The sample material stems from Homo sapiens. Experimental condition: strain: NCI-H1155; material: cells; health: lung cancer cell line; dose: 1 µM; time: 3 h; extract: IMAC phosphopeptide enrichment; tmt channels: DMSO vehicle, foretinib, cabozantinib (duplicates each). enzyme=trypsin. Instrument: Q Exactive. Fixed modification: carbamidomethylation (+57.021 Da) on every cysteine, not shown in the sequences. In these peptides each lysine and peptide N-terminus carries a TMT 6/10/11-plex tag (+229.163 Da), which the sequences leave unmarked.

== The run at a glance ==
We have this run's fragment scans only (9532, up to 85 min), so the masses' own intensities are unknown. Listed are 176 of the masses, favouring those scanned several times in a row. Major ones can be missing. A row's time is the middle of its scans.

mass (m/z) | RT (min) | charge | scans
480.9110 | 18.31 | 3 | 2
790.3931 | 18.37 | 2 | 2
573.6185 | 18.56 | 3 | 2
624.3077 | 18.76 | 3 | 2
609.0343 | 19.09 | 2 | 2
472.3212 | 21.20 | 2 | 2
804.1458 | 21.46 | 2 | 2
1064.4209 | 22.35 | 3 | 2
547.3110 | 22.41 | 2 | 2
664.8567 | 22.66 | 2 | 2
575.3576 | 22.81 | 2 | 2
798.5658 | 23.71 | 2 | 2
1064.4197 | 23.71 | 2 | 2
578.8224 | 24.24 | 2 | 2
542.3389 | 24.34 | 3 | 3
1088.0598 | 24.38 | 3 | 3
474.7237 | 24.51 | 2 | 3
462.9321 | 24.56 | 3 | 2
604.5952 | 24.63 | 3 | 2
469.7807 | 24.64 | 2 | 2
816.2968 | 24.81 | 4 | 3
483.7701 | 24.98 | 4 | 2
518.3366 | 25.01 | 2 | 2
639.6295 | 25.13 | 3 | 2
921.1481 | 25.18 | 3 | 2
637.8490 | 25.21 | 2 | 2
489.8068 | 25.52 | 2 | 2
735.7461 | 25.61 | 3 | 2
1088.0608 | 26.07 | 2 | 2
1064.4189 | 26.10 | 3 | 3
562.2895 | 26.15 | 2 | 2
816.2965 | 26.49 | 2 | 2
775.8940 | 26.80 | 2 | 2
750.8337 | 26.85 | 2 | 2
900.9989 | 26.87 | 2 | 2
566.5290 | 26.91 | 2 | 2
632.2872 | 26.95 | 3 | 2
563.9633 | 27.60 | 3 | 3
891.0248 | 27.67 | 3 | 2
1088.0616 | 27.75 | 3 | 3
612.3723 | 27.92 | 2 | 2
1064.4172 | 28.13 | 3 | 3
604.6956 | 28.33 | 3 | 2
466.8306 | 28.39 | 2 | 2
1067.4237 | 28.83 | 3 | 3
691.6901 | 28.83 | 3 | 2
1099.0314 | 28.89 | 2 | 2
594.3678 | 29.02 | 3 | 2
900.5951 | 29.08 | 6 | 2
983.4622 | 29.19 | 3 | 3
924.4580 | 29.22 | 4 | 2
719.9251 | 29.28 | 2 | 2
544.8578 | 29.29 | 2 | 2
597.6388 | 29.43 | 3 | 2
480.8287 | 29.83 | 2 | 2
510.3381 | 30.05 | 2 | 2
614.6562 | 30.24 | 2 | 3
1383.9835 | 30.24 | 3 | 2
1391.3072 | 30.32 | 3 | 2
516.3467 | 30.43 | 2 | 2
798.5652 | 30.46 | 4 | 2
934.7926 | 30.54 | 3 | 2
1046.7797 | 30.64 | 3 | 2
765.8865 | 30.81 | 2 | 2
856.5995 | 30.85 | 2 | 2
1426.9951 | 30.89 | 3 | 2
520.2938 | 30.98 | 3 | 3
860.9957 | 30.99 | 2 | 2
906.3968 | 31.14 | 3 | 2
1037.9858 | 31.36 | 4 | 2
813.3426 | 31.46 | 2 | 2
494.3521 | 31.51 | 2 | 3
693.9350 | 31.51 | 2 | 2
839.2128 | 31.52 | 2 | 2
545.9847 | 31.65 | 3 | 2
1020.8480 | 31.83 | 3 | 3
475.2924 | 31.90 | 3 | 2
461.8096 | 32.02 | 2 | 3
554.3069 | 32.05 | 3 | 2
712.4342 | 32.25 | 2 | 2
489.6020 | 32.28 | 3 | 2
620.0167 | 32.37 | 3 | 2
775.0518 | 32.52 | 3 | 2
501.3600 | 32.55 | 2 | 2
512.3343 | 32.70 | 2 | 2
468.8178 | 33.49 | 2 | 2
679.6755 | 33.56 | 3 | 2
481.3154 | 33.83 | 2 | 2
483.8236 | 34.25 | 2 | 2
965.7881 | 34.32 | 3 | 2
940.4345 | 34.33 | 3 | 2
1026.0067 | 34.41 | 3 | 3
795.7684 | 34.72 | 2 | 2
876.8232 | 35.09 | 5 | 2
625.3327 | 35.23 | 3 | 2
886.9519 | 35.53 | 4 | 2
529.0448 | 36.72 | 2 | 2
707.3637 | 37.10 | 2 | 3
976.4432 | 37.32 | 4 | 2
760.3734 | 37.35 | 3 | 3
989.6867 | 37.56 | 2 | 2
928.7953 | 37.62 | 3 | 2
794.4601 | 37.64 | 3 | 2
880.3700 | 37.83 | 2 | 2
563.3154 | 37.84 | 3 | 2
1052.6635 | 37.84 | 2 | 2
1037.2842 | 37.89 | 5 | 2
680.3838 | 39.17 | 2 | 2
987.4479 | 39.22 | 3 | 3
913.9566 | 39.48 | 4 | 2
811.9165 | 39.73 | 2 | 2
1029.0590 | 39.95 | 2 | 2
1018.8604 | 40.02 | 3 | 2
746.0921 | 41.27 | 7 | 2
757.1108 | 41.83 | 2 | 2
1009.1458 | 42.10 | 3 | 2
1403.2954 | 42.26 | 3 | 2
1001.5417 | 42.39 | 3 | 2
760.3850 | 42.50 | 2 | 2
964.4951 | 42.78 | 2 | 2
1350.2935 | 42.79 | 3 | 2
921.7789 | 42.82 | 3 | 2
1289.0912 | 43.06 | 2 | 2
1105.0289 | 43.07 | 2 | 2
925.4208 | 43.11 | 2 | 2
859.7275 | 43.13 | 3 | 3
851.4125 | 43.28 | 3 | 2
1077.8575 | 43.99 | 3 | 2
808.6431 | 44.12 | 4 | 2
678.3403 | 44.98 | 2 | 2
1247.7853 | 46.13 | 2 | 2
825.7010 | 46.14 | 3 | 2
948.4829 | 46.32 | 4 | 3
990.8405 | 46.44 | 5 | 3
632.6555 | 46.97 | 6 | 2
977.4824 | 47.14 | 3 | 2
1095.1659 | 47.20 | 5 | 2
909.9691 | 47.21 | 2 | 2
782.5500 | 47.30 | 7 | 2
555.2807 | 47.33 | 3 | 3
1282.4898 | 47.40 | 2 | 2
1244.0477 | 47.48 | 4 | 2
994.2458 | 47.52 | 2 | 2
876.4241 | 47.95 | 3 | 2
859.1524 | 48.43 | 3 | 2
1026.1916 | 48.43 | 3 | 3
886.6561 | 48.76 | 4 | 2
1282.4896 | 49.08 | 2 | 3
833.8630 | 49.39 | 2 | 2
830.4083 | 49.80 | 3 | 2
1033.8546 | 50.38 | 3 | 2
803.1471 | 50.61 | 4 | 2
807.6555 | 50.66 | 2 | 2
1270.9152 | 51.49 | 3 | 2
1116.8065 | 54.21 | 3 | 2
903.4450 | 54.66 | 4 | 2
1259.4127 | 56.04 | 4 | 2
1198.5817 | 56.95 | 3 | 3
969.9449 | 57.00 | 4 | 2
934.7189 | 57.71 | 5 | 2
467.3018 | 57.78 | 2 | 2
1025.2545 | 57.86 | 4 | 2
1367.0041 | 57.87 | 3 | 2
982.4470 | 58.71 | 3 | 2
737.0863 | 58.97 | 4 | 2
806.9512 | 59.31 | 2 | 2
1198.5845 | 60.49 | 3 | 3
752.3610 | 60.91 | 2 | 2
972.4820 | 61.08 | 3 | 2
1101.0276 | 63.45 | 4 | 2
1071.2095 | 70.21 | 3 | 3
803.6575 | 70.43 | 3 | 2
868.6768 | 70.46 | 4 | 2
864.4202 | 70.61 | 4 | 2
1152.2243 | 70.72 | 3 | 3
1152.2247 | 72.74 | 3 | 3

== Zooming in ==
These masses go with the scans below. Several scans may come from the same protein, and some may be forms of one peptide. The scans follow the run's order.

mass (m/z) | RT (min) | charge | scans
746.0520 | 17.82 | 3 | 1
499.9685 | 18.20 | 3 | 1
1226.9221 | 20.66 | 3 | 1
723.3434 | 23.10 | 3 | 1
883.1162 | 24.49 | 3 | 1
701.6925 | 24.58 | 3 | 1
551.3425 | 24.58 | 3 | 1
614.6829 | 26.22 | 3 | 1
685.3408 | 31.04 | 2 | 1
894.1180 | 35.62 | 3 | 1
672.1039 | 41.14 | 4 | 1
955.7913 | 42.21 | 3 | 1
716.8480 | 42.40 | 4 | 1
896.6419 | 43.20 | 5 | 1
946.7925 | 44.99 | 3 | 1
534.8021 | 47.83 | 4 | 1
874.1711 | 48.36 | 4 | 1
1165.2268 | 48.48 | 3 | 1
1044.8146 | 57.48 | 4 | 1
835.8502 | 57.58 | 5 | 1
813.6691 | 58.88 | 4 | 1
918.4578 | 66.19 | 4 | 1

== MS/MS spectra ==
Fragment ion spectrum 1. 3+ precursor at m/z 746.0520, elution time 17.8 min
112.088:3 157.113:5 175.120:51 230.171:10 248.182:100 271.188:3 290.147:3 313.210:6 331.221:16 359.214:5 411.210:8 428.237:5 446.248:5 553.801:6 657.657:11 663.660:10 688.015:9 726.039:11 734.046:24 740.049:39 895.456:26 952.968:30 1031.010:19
Hits:
1. TWFQEYM[Oxidation]NSKDRR picked at isotope +1: 40%
Peak labels:
| m/z | ion |
|---|---|
| 112.088 | Imm-R-NH3 |
| 175.120 | y1 |
| 230.171 | tag ion |
| 313.210 | y2-H2O |
| 331.221 | b1 |
| 428.237 | y3-H2O |
| 446.248 | y3 |
| 740.049 | prec-NH3^3 |
| 895.456 | b10^2 |
| 952.968 | b11^2 |
| 1031.010 | b12^2 |

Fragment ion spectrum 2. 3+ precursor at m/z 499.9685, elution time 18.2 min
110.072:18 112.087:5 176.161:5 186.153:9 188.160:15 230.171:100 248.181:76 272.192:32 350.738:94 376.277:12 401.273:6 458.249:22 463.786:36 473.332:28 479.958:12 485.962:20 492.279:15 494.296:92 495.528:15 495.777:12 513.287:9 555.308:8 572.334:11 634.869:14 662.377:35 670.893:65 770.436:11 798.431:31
Hits:
1. GREPEARPK: 95%
Peak labels:
| m/z | ion |
|---|---|
| 112.087 | Imm-R-NH3 |
| 230.171 | tag ion |
| 350.738 | y4^2 |
| 376.277 | y1 |
| 463.786 | y6^2 |
| 473.332 | y2 |
| 494.296 | prec-NH3^3 |
| 513.287 | b7^2 |
| 555.308 | b3-NH3 |
| 572.334 | b3 |
| 770.436 | a5 |
| 798.431 | b5 |

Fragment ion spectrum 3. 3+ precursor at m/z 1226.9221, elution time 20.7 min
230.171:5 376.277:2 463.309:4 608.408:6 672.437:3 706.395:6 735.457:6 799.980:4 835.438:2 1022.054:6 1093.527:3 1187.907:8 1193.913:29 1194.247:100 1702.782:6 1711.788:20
Hits:
1. AKKAEQGS[Phospho]EEEGEGEEEEEEGGESK picked at isotope +1: 90%
Peak labels:
| m/z | ion |
|---|---|
| 230.171 | tag ion |
| 376.277 | y1 |
| 463.309 | y2 |
| 608.408 | b5^2 |
| 672.437 | b6^2 |
| 706.395 | y5 |
| 735.457 | b8-H3PO4^2 |
| 799.980 | b9-H3PO4^2 |
| 835.438 | y6 |
| 1022.054 | b13-H3PO4^2 |
| 1093.527 | y8 |

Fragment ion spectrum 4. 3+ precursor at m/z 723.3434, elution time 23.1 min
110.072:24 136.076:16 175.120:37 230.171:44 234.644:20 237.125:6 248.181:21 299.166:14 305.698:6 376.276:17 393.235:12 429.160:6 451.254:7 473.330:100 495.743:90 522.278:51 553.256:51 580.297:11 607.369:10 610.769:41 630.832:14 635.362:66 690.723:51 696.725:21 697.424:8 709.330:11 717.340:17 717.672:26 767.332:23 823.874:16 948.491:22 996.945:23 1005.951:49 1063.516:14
Hits:
1. YELPTDDDTYEEHRR: 99%
Peak labels:
| m/z | ion |
|---|---|
| 110.072 | Imm-H |
| 136.076 | Imm-Y |
| 175.120 | y1 |
| 230.171 | tag ion |
| 234.644 | y3^2 |
| 299.166 | y4^2 |
| 393.235 | b1 |
| 429.160 | internal-PTDD |
| 451.254 | y3-NH3 |
| 495.743 | y7^2 |
| 522.278 | b2 |
| 553.256 | y8^2 |
| 580.297 | y4-NH3 |
| 607.369 | a3 |
| 610.769 | y9^2 |
| 635.362 | b3 |
| 717.340 | prec-H2O^3 |
| 717.672 | prec-NH3^3 |
| 767.332 | y12^2 |
| 823.874 | y13^2 |
| 948.491 | b6 |
| 1063.516 | b7 |

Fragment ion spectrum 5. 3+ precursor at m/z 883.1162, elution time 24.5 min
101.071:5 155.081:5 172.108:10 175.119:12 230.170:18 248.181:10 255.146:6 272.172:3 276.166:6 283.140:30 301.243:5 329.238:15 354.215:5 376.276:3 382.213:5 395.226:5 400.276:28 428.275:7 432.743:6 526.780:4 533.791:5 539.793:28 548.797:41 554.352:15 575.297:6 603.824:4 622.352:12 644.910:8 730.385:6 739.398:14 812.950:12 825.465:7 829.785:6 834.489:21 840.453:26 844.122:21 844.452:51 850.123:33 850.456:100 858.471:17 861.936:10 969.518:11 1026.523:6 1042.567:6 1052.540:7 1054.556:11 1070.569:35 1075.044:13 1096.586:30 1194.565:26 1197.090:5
Hits:
1. VAPGPSSGSTPGQVPGSSALSS[Phospho]PRR picked at isotope +2: 45%
2. VAPGPSSGSTPGQVPGSSALS[Phospho]SPRR picked at isotope +2: 15%
3. VAPGPSSGSTPGQVPGSS[Phospho]ALSSPRR picked at isotope +2: 15%
4. VAPGPSSGSTPGQVPGS[Phospho]SALSSPRR picked at isotope +2: 15%
The peaks do not settle the modification site.
Peak labels (top candidate):
| m/z | ion |
|---|---|
| 101.071 | Imm-Q |
| 175.119 | y1 |
| 230.170 | tag ion |
| 283.140 | internal-PGQ |
| 301.243 | a1 |
| 329.238 | b1 |
| 400.276 | b2 |
| 428.275 | y3 |
| 548.797 | y11-H3PO4^2 |
| 554.352 | b4 |
| 739.398 | y15-H3PO4^2 |
| 825.465 | b7 |
| 969.518 | b9 |
| 1042.567 | a10 |
| 1070.569 | b10 |
| 1096.586 | y11-H3PO4 |
| 1194.565 | y11 |

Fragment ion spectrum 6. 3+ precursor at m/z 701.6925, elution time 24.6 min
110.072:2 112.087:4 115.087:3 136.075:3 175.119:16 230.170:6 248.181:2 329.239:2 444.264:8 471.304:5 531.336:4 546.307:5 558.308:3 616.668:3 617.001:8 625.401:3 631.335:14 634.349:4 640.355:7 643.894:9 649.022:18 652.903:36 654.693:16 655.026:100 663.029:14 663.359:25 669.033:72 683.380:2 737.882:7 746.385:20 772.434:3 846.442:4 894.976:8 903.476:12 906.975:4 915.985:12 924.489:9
Hits:
1. VDNLTYRTSPDS[Phospho]LRR picked at isotope +1: 50%
2. VDNLTYRTS[Phospho]PDSLRR picked at isotope +1: 40%
The peaks do not settle the modification site.
Peak labels (top candidate):
| m/z | ion |
|---|---|
| 112.087 | Imm-R-NH3 |
| 136.075 | Imm-Y |
| 175.119 | y1 |
| 230.170 | tag ion |
| 329.239 | b1 |
| 444.264 | b2 |
| 546.307 | b7^2 |
| 558.308 | b3 |
| 631.335 | b9-H2O^2 |
| 746.385 | b11^2 |
| 772.434 | b5 |

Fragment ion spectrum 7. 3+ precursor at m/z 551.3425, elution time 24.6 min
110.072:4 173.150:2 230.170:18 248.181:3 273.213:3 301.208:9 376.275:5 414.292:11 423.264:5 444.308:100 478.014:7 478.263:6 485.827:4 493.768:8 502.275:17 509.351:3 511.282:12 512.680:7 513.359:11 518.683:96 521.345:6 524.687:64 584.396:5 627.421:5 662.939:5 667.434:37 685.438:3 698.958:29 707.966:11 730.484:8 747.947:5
Hits:
1. ALVAT[Phospho]PGKK: 99%
Peak labels:
| m/z | ion |
|---|---|
| 230.170 | tag ion |
| 273.213 | a1 |
| 301.208 | b1 |
| 376.275 | y1 |
| 414.292 | b2 |
| 444.308 | y4^2 |
| 485.827 | y5-H3PO4^2 |
| 513.359 | b3 |
| 518.683 | prec-H3PO4^3 |
| 521.345 | y6-H3PO4^2 |
| 584.396 | b4 |
| 627.421 | y8-H3PO4^2 |
| 667.434 | b5-H3PO4 |

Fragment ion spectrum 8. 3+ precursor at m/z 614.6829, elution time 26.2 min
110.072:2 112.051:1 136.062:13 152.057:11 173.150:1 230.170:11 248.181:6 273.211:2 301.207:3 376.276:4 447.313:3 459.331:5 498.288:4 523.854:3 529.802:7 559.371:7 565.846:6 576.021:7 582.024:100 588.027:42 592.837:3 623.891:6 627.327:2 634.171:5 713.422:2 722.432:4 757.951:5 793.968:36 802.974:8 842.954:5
Hits:
1. AQS[Phospho]EAEKLAK: 99%
Peak labels:
| m/z | ion |
|---|---|
| 230.170 | tag ion |
| 273.211 | a1 |
| 301.207 | b1 |
| 376.276 | y1 |
| 447.313 | y2 |
| 459.331 | y4^2 |
| 498.288 | b3-H3PO4 |
| 523.854 | y5^2 |
| 559.371 | y6^2 |
| 582.024 | prec-H3PO4^3 |
| 592.837 | b7-H3PO4^2 |
| 623.891 | y7^2 |
| 627.327 | b4-H3PO4 |
| 722.432 | y9-H3PO4^2 |

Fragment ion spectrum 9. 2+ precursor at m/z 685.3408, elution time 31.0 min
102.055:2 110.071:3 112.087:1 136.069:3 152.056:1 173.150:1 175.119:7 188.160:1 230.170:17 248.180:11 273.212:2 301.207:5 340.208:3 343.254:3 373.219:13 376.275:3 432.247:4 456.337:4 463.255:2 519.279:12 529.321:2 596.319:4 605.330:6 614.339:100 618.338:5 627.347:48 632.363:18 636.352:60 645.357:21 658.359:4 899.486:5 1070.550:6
Hits:
1. AMSIPTS[Phospho]PTR: 90%
2. AMSIPT[Phospho]SPTR: 5%
The peaks do not settle the modification site.
Peak labels (top candidate):
| m/z | ion |
|---|---|
| 112.087 | Imm-R-NH3 |
| 175.119 | y1 |
| 230.170 | tag ion |
| 273.212 | a1 |
| 301.207 | b1 |
| 373.219 | y3 |
| 432.247 | b2 |
| 519.279 | b3 |
| 632.363 | b4 |
| 636.352 | prec-H3PO4^2 |
| 899.486 | b7-H3PO4 |

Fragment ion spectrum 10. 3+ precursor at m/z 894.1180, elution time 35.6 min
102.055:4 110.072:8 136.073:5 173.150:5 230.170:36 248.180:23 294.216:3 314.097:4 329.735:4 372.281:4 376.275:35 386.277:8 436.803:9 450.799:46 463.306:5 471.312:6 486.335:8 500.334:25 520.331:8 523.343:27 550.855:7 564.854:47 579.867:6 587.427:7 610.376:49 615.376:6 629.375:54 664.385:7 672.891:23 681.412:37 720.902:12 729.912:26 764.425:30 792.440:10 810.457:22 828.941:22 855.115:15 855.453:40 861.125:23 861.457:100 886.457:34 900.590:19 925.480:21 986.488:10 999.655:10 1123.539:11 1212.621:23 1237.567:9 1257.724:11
Hits:
1. KALEVEESNS[Phospho]EDEASFK picked at isotope +1: 99%
Peak labels:
| m/z | ion |
|---|---|
| 102.055 | Imm-E |
| 230.170 | tag ion |
| 294.216 | b1^2 |
| 329.735 | b2^2 |
| 376.275 | y1 |
| 386.277 | b3^2 |
| 450.799 | b4^2 |
| 500.334 | b5^2 |
| 523.343 | y2 |
| 564.854 | b6^2 |
| 587.427 | b1 |
| 610.376 | y3 |
| 629.375 | b7^2 |
| 664.385 | y4-NH3 |
| 672.891 | b8^2 |
| 681.412 | y4 |
| 720.902 | b9-H2O^2 |
| 729.912 | b9^2 |
| 764.425 | b10-H3PO4^2 |
| 792.440 | y5-H2O |
| 810.457 | y5 |
| 828.941 | b11-H3PO4^2 |
| 861.125 | prec-H3PO4^3 |
| 861.457 | prec-H3PO4^3 isotope |
| 886.457 | b12-H3PO4^2 |
| 900.590 | b4 |
| 925.480 | y6 |
| 986.488 | b14-H3PO4^2 |
| 999.655 | b5 |
| 1123.539 | y8-H3PO4 |

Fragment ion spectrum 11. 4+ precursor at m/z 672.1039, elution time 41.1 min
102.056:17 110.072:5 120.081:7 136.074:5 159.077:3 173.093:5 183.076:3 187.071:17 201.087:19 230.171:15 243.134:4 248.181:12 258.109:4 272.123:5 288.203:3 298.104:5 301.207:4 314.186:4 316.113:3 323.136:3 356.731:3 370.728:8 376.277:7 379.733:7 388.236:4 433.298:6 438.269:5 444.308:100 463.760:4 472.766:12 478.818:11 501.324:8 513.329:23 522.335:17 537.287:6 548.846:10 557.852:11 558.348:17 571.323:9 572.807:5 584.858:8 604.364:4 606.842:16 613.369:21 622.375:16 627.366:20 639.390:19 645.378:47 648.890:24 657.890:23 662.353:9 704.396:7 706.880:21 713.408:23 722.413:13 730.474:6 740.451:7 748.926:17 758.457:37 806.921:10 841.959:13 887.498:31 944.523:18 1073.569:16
Hits:
1. ASLGSLEGEAEAEASS[Phospho]PKGK: 95%
Peak labels:
| m/z | ion |
|---|---|
| 102.056 | Imm-E |
| 159.077 | internal-AS |
| 173.093 | internal-EA-CO |
| 183.076 | internal-EA-H2O |
| 187.071 | internal-EG |
| 201.087 | internal-EA |
| 230.171 | tag ion |
| 243.134 | internal-LE |
| 258.109 | internal-GEA |
| 272.123 | internal-AEA |
| 298.104 | internal-EGE-H2O |
| 301.207 | b1 |
| 316.113 | internal-EGE |
| 376.277 | y1 |
| 388.236 | b2 |
| 433.298 | y2 |
| 444.308 | y4^2 |
| 478.818 | y5-H3PO4^2 |
| 501.324 | b3 |
| 522.335 | y6-H3PO4^2 |
| 557.852 | y7-H3PO4^2 |
| 558.348 | b4 |
| 571.323 | y6^2 |
| 606.842 | y7^2 |
| 622.375 | y8-H3PO4^2 |
| 627.366 | b5-H2O |
| 645.378 | b5 |
| 657.890 | y9-H3PO4^2 |
| 662.353 | y8-H2O^2 |
| 706.880 | y9^2 |
| 722.413 | y10-H3PO4^2 |
| 740.451 | b6-H2O |
| 758.457 | b6 |
| 806.921 | y11^2 |
| 887.498 | b7 |
| 944.523 | b8 |
| 1073.569 | b9 |

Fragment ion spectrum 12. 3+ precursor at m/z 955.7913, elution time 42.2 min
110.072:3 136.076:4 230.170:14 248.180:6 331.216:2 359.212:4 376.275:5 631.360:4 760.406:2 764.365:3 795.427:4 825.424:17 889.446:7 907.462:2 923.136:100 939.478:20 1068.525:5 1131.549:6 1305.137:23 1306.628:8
Hits:
1. EFEENGLEKDLDEEGS[Phospho]EK picked at isotope +1: 95%
Peak labels:
| m/z | ion |
|---|---|
| 230.170 | tag ion |
| 331.216 | a1 |
| 359.212 | b1 |
| 376.275 | y1 |
| 631.360 | y4-H3PO4 |
| 760.406 | y5-H3PO4 |
| 764.365 | b4 |
| 795.427 | y10-H3PO4^2 |
| 825.424 | b10^2 |
| 889.446 | y6-H3PO4 |
| 939.478 | b12^2 |
| 1068.525 | b14^2 |
| 1131.549 | b16-H3PO4^2 |

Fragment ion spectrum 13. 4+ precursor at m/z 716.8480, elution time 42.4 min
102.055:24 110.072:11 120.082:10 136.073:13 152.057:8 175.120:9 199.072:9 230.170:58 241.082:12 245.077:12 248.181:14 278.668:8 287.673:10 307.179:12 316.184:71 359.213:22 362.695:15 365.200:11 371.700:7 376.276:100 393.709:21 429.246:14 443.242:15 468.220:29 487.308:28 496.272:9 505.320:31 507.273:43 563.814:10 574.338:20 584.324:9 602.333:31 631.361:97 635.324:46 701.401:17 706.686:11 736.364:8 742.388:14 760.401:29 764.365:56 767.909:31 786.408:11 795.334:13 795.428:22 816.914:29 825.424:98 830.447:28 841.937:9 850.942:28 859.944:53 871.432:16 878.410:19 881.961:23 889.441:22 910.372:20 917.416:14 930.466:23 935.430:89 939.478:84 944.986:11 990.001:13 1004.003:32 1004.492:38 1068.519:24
Hits:
1. EFEENGLEKDLDEEGS[Phospho]EK: 99%
Peak labels:
| m/z | ion |
|---|---|
| 102.055 | Imm-E |
| 120.082 | Imm-F |
| 230.170 | tag ion |
| 245.077 | internal-DE |
| 287.673 | y3-H3PO4^2 |
| 316.184 | y4-H3PO4^2 |
| 359.213 | b1 |
| 376.276 | y1 |
| 487.308 | y2-H2O |
| 505.320 | y2 |
| 574.338 | y3-H3PO4 |
| 584.324 | internal-EKD-H2O |
| 602.333 | internal-EKD |
| 631.361 | y4-H3PO4 |
| 635.324 | b3 |
| 701.401 | internal-KDLD |
| 760.401 | y5-H3PO4 |
| 764.365 | b4 |
| 767.909 | b9^2 |
| 795.428 | y10-H3PO4^2 |
| 816.914 | b10-NH3^2 |
| 825.424 | b10^2 |
| 859.944 | y11-H3PO4^2 |
| 878.410 | b5 |
| 881.961 | b11^2 |
| 889.441 | y6-H3PO4 |
| 917.416 | b6-H2O |
| 930.466 | b12-H2O^2 |
| 935.430 | b6 |
| 939.478 | b12^2 |
| 1004.003 | b13^2 |
| 1068.519 | b14^2 |

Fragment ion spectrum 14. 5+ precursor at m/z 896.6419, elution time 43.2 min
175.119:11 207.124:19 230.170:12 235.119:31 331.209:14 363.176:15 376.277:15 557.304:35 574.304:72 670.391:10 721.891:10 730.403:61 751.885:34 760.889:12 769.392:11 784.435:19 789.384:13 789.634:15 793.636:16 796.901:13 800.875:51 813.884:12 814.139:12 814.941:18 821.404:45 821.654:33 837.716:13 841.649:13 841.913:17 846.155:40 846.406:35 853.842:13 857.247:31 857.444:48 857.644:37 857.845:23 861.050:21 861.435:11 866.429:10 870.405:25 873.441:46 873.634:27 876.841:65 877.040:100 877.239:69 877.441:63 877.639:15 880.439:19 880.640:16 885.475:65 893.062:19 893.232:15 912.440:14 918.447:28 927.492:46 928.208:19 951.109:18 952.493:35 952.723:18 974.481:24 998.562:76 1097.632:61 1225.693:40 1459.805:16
Hits:
1. SSTS[Phospho]PCGTSKS[Phospho]PNREWEVLQPAPHQVITNLPEGVR picked at isotope +2: 45%
2. SST[Phospho]SPCGTSKS[Phospho]PNREWEVLQPAPHQVITNLPEGVR picked at isotope +2: 10%
3. SS[Phospho]TSPCGTSKS[Phospho]PNREWEVLQPAPHQVITNLPEGVR picked at isotope +2: 10%
4. SSTS[Phospho]PCGTS[Phospho]KSPNREWEVLQPAPHQVITNLPEGVR picked at isotope +2: 5%
The peaks do not settle the modification site.
Peak labels (top candidate):
| m/z | ion |
|---|---|
| 175.119 | y1 |
| 230.170 | tag ion |
| 331.209 | y3 |
| 363.176 | internal-PHQ |
| 557.304 | y5 |
| 574.304 | b4-H3PO4 |
| 670.391 | y6 |
| 721.891 | y13-NH3^2 |
| 730.403 | y13^2 |
| 784.435 | y7 |
| 800.875 | b11-H3PO4^2 |
| 885.475 | y8 |
| 998.562 | y9 |
| 1097.632 | y10 |
| 1225.693 | y11 |
| 1459.805 | y13 |

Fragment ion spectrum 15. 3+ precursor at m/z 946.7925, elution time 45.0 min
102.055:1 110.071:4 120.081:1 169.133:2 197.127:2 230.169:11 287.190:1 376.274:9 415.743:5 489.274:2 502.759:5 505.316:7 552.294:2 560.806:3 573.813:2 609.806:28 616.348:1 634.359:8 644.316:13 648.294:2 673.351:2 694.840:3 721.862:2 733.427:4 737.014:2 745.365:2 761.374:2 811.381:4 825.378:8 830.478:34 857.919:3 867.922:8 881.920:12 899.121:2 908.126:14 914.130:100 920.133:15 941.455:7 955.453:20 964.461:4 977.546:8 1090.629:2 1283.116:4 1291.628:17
Hits:
1. GSCNLSRVDS[Phospho]TTCLFPVEEK picked at isotope +1: 95%
Peak labels:
| m/z | ion |
|---|---|
| 102.055 | Imm-E |
| 120.081 | Imm-F |
| 169.133 | internal-PV-CO |
| 197.127 | internal-PV |
| 230.169 | tag ion |
| 287.190 | b1 |
| 376.274 | y1 |
| 415.743 | y5^2 |
| 489.274 | y6^2 |
| 502.759 | b7^2 |
| 505.316 | y2 |
| 552.294 | b8^2 |
| 609.806 | b9^2 |
| 616.348 | y3-H2O |
| 634.359 | y3 |
| 644.316 | b10-H3PO4^2 |
| 648.294 | b4 |
| 694.840 | b11-H3PO4^2 |
| 733.427 | y4 |
| 745.365 | b12-H3PO4^2 |
| 761.374 | b5 |
| 825.378 | b13-H3PO4^2 |
| 830.478 | y5 |
| 881.920 | b14-H3PO4^2 |
| 955.453 | b15-H3PO4^2 |
| 977.546 | y6 |
| 1090.629 | y7 |

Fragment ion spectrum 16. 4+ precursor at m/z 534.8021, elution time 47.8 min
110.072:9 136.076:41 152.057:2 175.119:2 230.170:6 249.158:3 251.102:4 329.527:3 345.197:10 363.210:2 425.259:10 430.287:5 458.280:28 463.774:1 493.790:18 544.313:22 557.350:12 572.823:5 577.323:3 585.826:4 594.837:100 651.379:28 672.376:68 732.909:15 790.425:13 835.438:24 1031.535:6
Hits:
1. DLVDYITTHYKGPR: 99%
Peak labels:
| m/z | ion |
|---|---|
| 110.072 | Imm-H |
| 136.076 | Imm-Y |
| 175.119 | y1 |
| 230.170 | tag ion |
| 329.527 | y6^3 |
| 345.197 | b1 |
| 363.210 | y7^3 |
| 425.259 | y5^2 |
| 430.287 | a2 |
| 458.280 | b2 |
| 493.790 | y6^2 |
| 544.313 | y7^2 |
| 557.350 | b3 |
| 585.826 | y8-H2O^2 |
| 594.837 | y8^2 |
| 651.379 | y9^2 |
| 672.376 | b4 |
| 732.909 | y10^2 |
| 790.425 | y11^2 |
| 835.438 | b5 |

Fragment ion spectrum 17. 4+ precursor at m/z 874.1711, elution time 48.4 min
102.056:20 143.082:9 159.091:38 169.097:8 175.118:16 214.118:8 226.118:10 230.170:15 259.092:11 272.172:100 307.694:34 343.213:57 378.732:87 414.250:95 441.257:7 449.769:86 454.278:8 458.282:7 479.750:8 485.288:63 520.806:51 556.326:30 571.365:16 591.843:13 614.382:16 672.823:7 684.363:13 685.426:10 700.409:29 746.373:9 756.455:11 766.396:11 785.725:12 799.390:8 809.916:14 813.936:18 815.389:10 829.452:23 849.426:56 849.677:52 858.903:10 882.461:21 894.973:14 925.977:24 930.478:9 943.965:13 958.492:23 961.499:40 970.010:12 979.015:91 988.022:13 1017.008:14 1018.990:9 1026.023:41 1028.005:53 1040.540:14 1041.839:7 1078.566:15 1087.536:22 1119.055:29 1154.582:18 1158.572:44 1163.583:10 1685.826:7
Hits:
1. DLLEEEEAWEASHKNDLQDTEIS[Phospho]PR picked at isotope +1: 98%
Peak labels:
| m/z | ion |
|---|---|
| 102.056 | Imm-E |
| 159.091 | Imm-W |
| 175.118 | y1 |
| 230.170 | tag ion |
| 272.172 | y2 |
| 454.278 | y4-H3PO4 |
| 458.282 | b2 |
| 571.365 | b3 |
| 684.363 | y6-H3PO4 |
| 700.409 | b4 |
| 785.725 | b16^3 |
| 799.390 | y7-H3PO4 |
| 813.936 | y12-H3PO4^2 |
| 829.452 | b5 |
| 849.426 | prec-H3PO4^4 |
| 849.677 | prec-H3PO4^4 isotope |
| 882.461 | y13-H3PO4^2 |
| 925.977 | y14-H3PO4^2 |
| 958.492 | b6 |
| 961.499 | y15-H3PO4^2 |
| 1026.023 | y16-H3PO4^2 |
| 1040.540 | y9-H3PO4 |
| 1087.536 | b7 |
| 1119.055 | y17-H3PO4^2 |
| 1154.582 | y18-H3PO4^2 |
| 1158.572 | b8 |

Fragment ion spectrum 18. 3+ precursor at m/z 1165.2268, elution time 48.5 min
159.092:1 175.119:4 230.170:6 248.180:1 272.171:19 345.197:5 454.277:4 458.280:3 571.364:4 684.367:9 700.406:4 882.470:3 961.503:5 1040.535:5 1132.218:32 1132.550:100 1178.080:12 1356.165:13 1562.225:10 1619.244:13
Hits:
1. DLLEEEEAWEASHKNDLQDTEIS[Phospho]PR picked at isotope +1: 90%
Peak labels:
| m/z | ion |
|---|---|
| 159.092 | Imm-W |
| 175.119 | y1 |
| 230.170 | tag ion |
| 272.171 | y2 |
| 345.197 | b1 |
| 454.277 | y4-H3PO4 |
| 458.280 | b2 |
| 571.364 | b3 |
| 684.367 | y6-H3PO4 |
| 700.406 | b4 |
| 882.470 | y13-H3PO4^2 |
| 961.503 | y15-H3PO4^2 |
| 1040.535 | y9-H3PO4 |
| 1132.218 | prec-H3PO4^3 |
| 1132.550 | prec-H3PO4^3 isotope |
| 1178.080 | b16^2 |
| 1356.165 | b19^2 |

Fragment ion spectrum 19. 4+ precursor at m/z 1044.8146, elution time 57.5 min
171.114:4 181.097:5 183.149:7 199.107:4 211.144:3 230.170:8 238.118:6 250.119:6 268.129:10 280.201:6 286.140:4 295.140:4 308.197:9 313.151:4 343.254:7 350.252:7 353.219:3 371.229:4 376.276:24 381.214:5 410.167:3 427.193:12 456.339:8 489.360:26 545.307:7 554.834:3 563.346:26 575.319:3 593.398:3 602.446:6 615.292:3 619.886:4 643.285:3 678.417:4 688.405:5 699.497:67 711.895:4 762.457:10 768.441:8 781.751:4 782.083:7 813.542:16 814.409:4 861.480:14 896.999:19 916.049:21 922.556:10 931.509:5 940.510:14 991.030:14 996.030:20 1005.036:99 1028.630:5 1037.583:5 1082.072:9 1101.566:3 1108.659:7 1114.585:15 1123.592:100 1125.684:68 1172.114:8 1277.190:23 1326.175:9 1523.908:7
Hits:
1. LIHTLDDRTQLWASEPGT[Phospho]PPLPTSLPSQNPILK picked at isotope +2: 90%
2. LIHTLDDRTQLWAS[Phospho]EPGTPPLPTSLPSQNPILK picked at isotope +2: 5%
The peaks do not settle the modification site.
Peak labels (top candidate):
| m/z | ion |
|---|---|
| 171.114 | internal-PT-CO |
| 181.097 | internal-PT-H2O |
| 183.149 | internal-PL-CO |
| 199.107 | internal-PT |
| 211.144 | internal-PL |
| 230.170 | tag ion |
| 268.129 | internal-PTS-H2O |
| 286.140 | internal-PTS |
| 295.140 | internal-PSQ-H2O |
| 308.197 | internal-PPL |
| 313.151 | internal-PSQ |
| 343.254 | b1 |
| 350.252 | y4^2 |
| 376.276 | y1 |
| 427.193 | internal-PSQN |
| 456.339 | b2 |
| 489.360 | y2 |
| 554.834 | y8-NH3^2 |
| 563.346 | y8^2 |
| 593.398 | b3 |
| 602.446 | y3 |
| 619.886 | y9^2 |
| 643.285 | internal-PGT[Phospho]PPL |
| 699.497 | y4 |
| 711.895 | b10^2 |
| 762.457 | y12^2 |
| 768.441 | b11^2 |
| 813.542 | y5 |
| 814.409 | b19^3 |
| 861.480 | b12^2 |
| 896.999 | b13^2 |
| 916.049 | y15^2 |
| 922.556 | b6 |
| 931.509 | b14-H2O^2 |
| 940.510 | b14^2 |
| 996.030 | b15-H2O^2 |
| 1005.036 | b15^2 |
| 1028.630 | y7 |
| 1037.583 | b7 |
| 1082.072 | b17^2 |
| 1108.659 | y8-NH3 |
| 1123.592 | b18-H3PO4^2 |
| 1125.684 | y8 |
| 1172.114 | b19-H3PO4^2 |
| 1277.190 | b21-H3PO4^2 |
| 1326.175 | b21^2 |
| 1523.908 | y12 |

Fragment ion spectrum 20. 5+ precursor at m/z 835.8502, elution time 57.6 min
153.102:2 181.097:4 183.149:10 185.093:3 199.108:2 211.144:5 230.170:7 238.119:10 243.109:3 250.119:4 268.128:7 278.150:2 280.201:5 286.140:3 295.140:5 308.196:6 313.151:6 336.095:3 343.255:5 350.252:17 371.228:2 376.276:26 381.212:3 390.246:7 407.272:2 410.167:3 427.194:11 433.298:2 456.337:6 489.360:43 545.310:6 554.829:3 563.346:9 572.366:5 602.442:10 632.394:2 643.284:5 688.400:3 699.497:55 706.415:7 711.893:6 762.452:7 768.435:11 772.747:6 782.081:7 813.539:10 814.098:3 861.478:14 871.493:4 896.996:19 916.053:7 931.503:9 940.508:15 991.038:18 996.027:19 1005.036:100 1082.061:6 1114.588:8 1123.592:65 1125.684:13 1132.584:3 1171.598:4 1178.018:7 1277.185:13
Hits:
1. LIHTLDDRTQLWASEPGT[Phospho]PPLPTSLPSQNPILK picked at isotope +1: 90%
2. LIHTLDDRTQLWAS[Phospho]EPGTPPLPTSLPSQNPILK picked at isotope +1: 5%
The peaks do not settle the modification site.
Peak labels (top candidate):
| m/z | ion |
|---|---|
| 181.097 | internal-PT-H2O |
| 183.149 | internal-PL-CO |
| 185.093 | internal-PS |
| 199.108 | internal-PT |
| 211.144 | internal-PL |
| 230.170 | tag ion |
| 243.109 | internal-QN |
| 268.128 | internal-PTS-H2O |
| 286.140 | internal-PTS |
| 295.140 | internal-PSQ-H2O |
| 308.196 | internal-PPL |
| 313.151 | internal-PSQ |
| 336.095 | internal-PGT[Phospho] |
| 343.255 | b1 |
| 350.252 | y4^2 |
| 376.276 | y1 |
| 407.272 | y5^2 |
| 427.194 | internal-PSQN |
| 456.337 | b2 |
| 489.360 | y2 |
| 554.829 | y8-NH3^2 |
| 563.346 | y8^2 |
| 602.442 | y3 |
| 643.284 | internal-PGT[Phospho]PPL |
| 699.497 | y4 |
| 711.893 | b10^2 |
| 762.452 | y12^2 |
| 768.435 | b11^2 |
| 813.539 | y5 |
| 861.478 | b12^2 |
| 896.996 | b13^2 |
| 916.053 | y15^2 |
| 931.503 | b14-H2O^2 |
| 940.508 | b14^2 |
| 996.027 | b15-H2O^2 |
| 1005.036 | b15^2 |
| 1082.061 | b17^2 |
| 1123.592 | b18-H3PO4^2 |
| 1125.684 | y8 |
| 1277.185 | b21-H3PO4^2 |

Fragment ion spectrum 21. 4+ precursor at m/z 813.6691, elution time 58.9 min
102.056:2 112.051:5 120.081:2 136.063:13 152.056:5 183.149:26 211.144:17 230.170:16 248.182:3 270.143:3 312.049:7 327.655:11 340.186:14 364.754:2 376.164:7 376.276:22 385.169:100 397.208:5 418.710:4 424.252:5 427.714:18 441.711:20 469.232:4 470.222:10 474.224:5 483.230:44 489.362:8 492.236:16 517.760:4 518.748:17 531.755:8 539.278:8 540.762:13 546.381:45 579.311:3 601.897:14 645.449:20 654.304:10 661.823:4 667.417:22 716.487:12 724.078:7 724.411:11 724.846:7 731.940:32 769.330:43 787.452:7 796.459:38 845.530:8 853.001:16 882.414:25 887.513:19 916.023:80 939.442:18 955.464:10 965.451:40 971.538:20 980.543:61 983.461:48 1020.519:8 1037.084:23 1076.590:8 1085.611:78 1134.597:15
Hits:
1. GHDDDLTPLEGS[Phospho]LEEMKEAVGLK picked at isotope +1: 99%
Peak labels:
| m/z | ion |
|---|---|
| 102.056 | Imm-E |
| 183.149 | internal-PL-CO |
| 211.144 | internal-PL |
| 230.170 | tag ion |
| 270.143 | b3^2 |
| 327.655 | b4^2 |
| 340.186 | internal-PLE |
| 376.164 | b5-H2O^2 |
| 376.276 | y1 |
| 385.169 | b5^2 |
| 397.208 | internal-PLEG |
| 424.252 | b2 |
| 441.711 | b6^2 |
| 483.230 | b7-H2O^2 |
| 489.362 | y2 |
| 492.236 | b7^2 |
| 531.755 | b8-H2O^2 |
| 539.278 | b3 |
| 540.762 | b8^2 |
| 546.381 | y3 |
| 601.897 | y7^2 |
| 645.449 | y4 |
| 654.304 | b4 |
| 661.823 | b10^2 |
| 667.417 | y8^2 |
| 716.487 | y5 |
| 724.846 | b12-H3PO4^2 |
| 731.940 | y9^2 |
| 769.330 | b5 |
| 787.452 | y10-H2O^2 |
| 796.459 | y10^2 |
| 845.530 | y6 |
| 853.001 | y11^2 |
| 882.414 | b6 |
| 887.513 | y12-H3PO4^2 |
| 916.023 | y13-H3PO4^2 |
| 955.464 | a7 |
| 965.451 | b7-H2O |
| 980.543 | y14-H3PO4^2 |
| 983.461 | b7 |
| 1020.519 | y14-H2O^2 |
| 1037.084 | y15-H3PO4^2 |
| 1085.611 | y16-H3PO4^2 |
| 1134.597 | y16^2 |

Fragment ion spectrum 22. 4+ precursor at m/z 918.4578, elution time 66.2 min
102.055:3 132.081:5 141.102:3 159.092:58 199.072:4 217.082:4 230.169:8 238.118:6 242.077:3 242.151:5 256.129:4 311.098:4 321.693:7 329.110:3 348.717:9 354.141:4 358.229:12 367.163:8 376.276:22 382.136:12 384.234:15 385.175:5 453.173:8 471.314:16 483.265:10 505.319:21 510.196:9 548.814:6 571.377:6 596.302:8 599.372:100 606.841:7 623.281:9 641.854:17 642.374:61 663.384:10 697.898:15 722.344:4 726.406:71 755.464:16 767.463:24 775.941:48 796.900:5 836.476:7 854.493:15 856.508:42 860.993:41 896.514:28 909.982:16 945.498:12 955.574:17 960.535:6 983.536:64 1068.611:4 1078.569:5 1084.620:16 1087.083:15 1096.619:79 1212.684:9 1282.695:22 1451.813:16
Hits:
1. QLQPASELWSS[Phospho]DGAAGLVGS[Phospho]LQEVTIHEK picked at isotope +2: 70%
2. QLQPASELWS[Phospho]SDGAAGLVGS[Phospho]LQEVTIHEK picked at isotope +2: 30%
The peaks do not settle the modification site.
Peak labels (top candidate):
| m/z | ion |
|---|---|
| 102.055 | Imm-E |
| 159.092 | Imm-W |
| 199.072 | internal-SE-H2O |
| 217.082 | internal-SE |
| 230.169 | tag ion |
| 238.118 | internal-PAS-H2O |
| 242.151 | internal-LQ |
| 256.129 | internal-PAS |
| 321.693 | y3^2 |
| 358.229 | b1 |
| 376.276 | y1 |
| 385.175 | internal-PASE |
| 471.314 | b2 |
| 505.319 | y2 |
| 571.377 | a3 |
| 599.372 | b3 |
| 606.841 | y8^2 |
| 642.374 | y3 |
| 663.384 | y9^2 |
| 697.898 | y10-H3PO4^2 |
| 726.406 | y11-H3PO4^2 |
| 755.464 | y4 |
| 767.463 | b5 |
| 775.941 | y12-H3PO4^2 |
| 836.476 | b6-H2O |
| 854.493 | b6 |
| 856.508 | y5 |
| 860.993 | y14-H3PO4^2 |
| 896.514 | y15-H3PO4^2 |
| 909.982 | y14^2 |
| 945.498 | y15^2 |
| 955.574 | y6 |
| 960.535 | y17-H3PO4^2 |
| 983.536 | b7 |
| 1084.620 | y7 |
| 1096.619 | b8 |
| 1212.684 | y8 |
| 1282.695 | b9 |
| 1451.813 | y11-H3PO4 |

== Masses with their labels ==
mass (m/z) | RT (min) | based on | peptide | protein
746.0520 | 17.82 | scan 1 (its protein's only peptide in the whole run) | TWFQEYM[Oxidation]NSKDRR picked at isotope +1 (only a guess) | NUP93, if the peptide is right (rests on one peptide)
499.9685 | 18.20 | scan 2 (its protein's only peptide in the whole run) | GREPEARPK | RNF40 (rests on one peptide)
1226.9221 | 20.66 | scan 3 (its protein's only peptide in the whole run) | AKKAEQGS[Phospho]EEEGEGEEEEEEGGESK picked at isotope +1 | ABCF1 (rests on one peptide)
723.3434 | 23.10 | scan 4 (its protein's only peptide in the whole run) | YELPTDDDTYEEHRR | RNF181 (rests on one peptide)
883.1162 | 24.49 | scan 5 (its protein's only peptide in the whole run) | VAPGPSSGSTPGQVPGSSALSS[Phospho]PRR picked at isotope +2 (site uncertain) | NAV1 (rests on one peptide)
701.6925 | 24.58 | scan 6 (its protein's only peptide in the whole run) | VDNLTYRTSPDS[Phospho]LRR picked at isotope +1 (site uncertain) | SRSF8 (rests on one peptide)
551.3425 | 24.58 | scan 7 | ALVAT[Phospho]PGKK | NCL
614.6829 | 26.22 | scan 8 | AQS[Phospho]EAEKLAK | MSN
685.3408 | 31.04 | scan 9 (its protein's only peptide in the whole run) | AMSIPTS[Phospho]PTR (site uncertain) | CRHR1 (or a close relative) (rests on one peptide)
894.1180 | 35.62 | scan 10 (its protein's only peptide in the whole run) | KALEVEESNS[Phospho]EDEASFK picked at isotope +1 | MLLT1 (rests on one peptide)
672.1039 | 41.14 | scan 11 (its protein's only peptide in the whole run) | ASLGSLEGEAEAEASS[Phospho]PKGK | AHNAK (rests on one peptide)
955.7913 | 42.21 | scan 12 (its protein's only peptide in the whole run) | EFEENGLEKDLDEEGS[Phospho]EK picked at isotope +1 | HTATSF1 (rests on one peptide)
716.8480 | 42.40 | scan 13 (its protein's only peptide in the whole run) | EFEENGLEKDLDEEGS[Phospho]EK | HTATSF1 (rests on one peptide)
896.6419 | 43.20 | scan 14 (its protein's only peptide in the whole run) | SSTS[Phospho]PCGTSKS[Phospho]PNREWEVLQPAPHQVITNLPEGVR picked at isotope +2 (only a guess) | NCOR1, if the peptide is right (rests on one peptide)
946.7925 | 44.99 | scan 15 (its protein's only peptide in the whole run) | GSCNLSRVDS[Phospho]TTCLFPVEEK picked at isotope +1 | GFPT1 (rests on one peptide)
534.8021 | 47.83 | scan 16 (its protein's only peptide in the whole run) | DLVDYITTHYKGPR | PMPCB (rests on one peptide)
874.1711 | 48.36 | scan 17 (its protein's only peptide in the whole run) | DLLEEEEAWEASHKNDLQDTEIS[Phospho]PR picked at isotope +1 | RAD18 (rests on one peptide)
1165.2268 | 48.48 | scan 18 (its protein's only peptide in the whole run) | DLLEEEEAWEASHKNDLQDTEIS[Phospho]PR picked at isotope +1 | RAD18 (rests on one peptide)
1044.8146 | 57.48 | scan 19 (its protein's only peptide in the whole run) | LIHTLDDRTQLWASEPGT[Phospho]PPLPTSLPSQNPILK picked at isotope +2 (site uncertain) | SRRT (rests on one peptide)
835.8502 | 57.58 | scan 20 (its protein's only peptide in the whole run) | LIHTLDDRTQLWASEPGT[Phospho]PPLPTSLPSQNPILK picked at isotope +1 (site uncertain) | SRRT (rests on one peptide)
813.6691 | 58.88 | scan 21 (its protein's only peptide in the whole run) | GHDDDLTPLEGS[Phospho]LEEMKEAVGLK picked at isotope +1 | MCPH1 (rests on one peptide)
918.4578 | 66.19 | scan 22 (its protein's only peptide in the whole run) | QLQPASELWSS[Phospho]DGAAGLVGS[Phospho]LQEVTIHEK picked at isotope +2 (site uncertain) | ANAPC1 (rests on one peptide)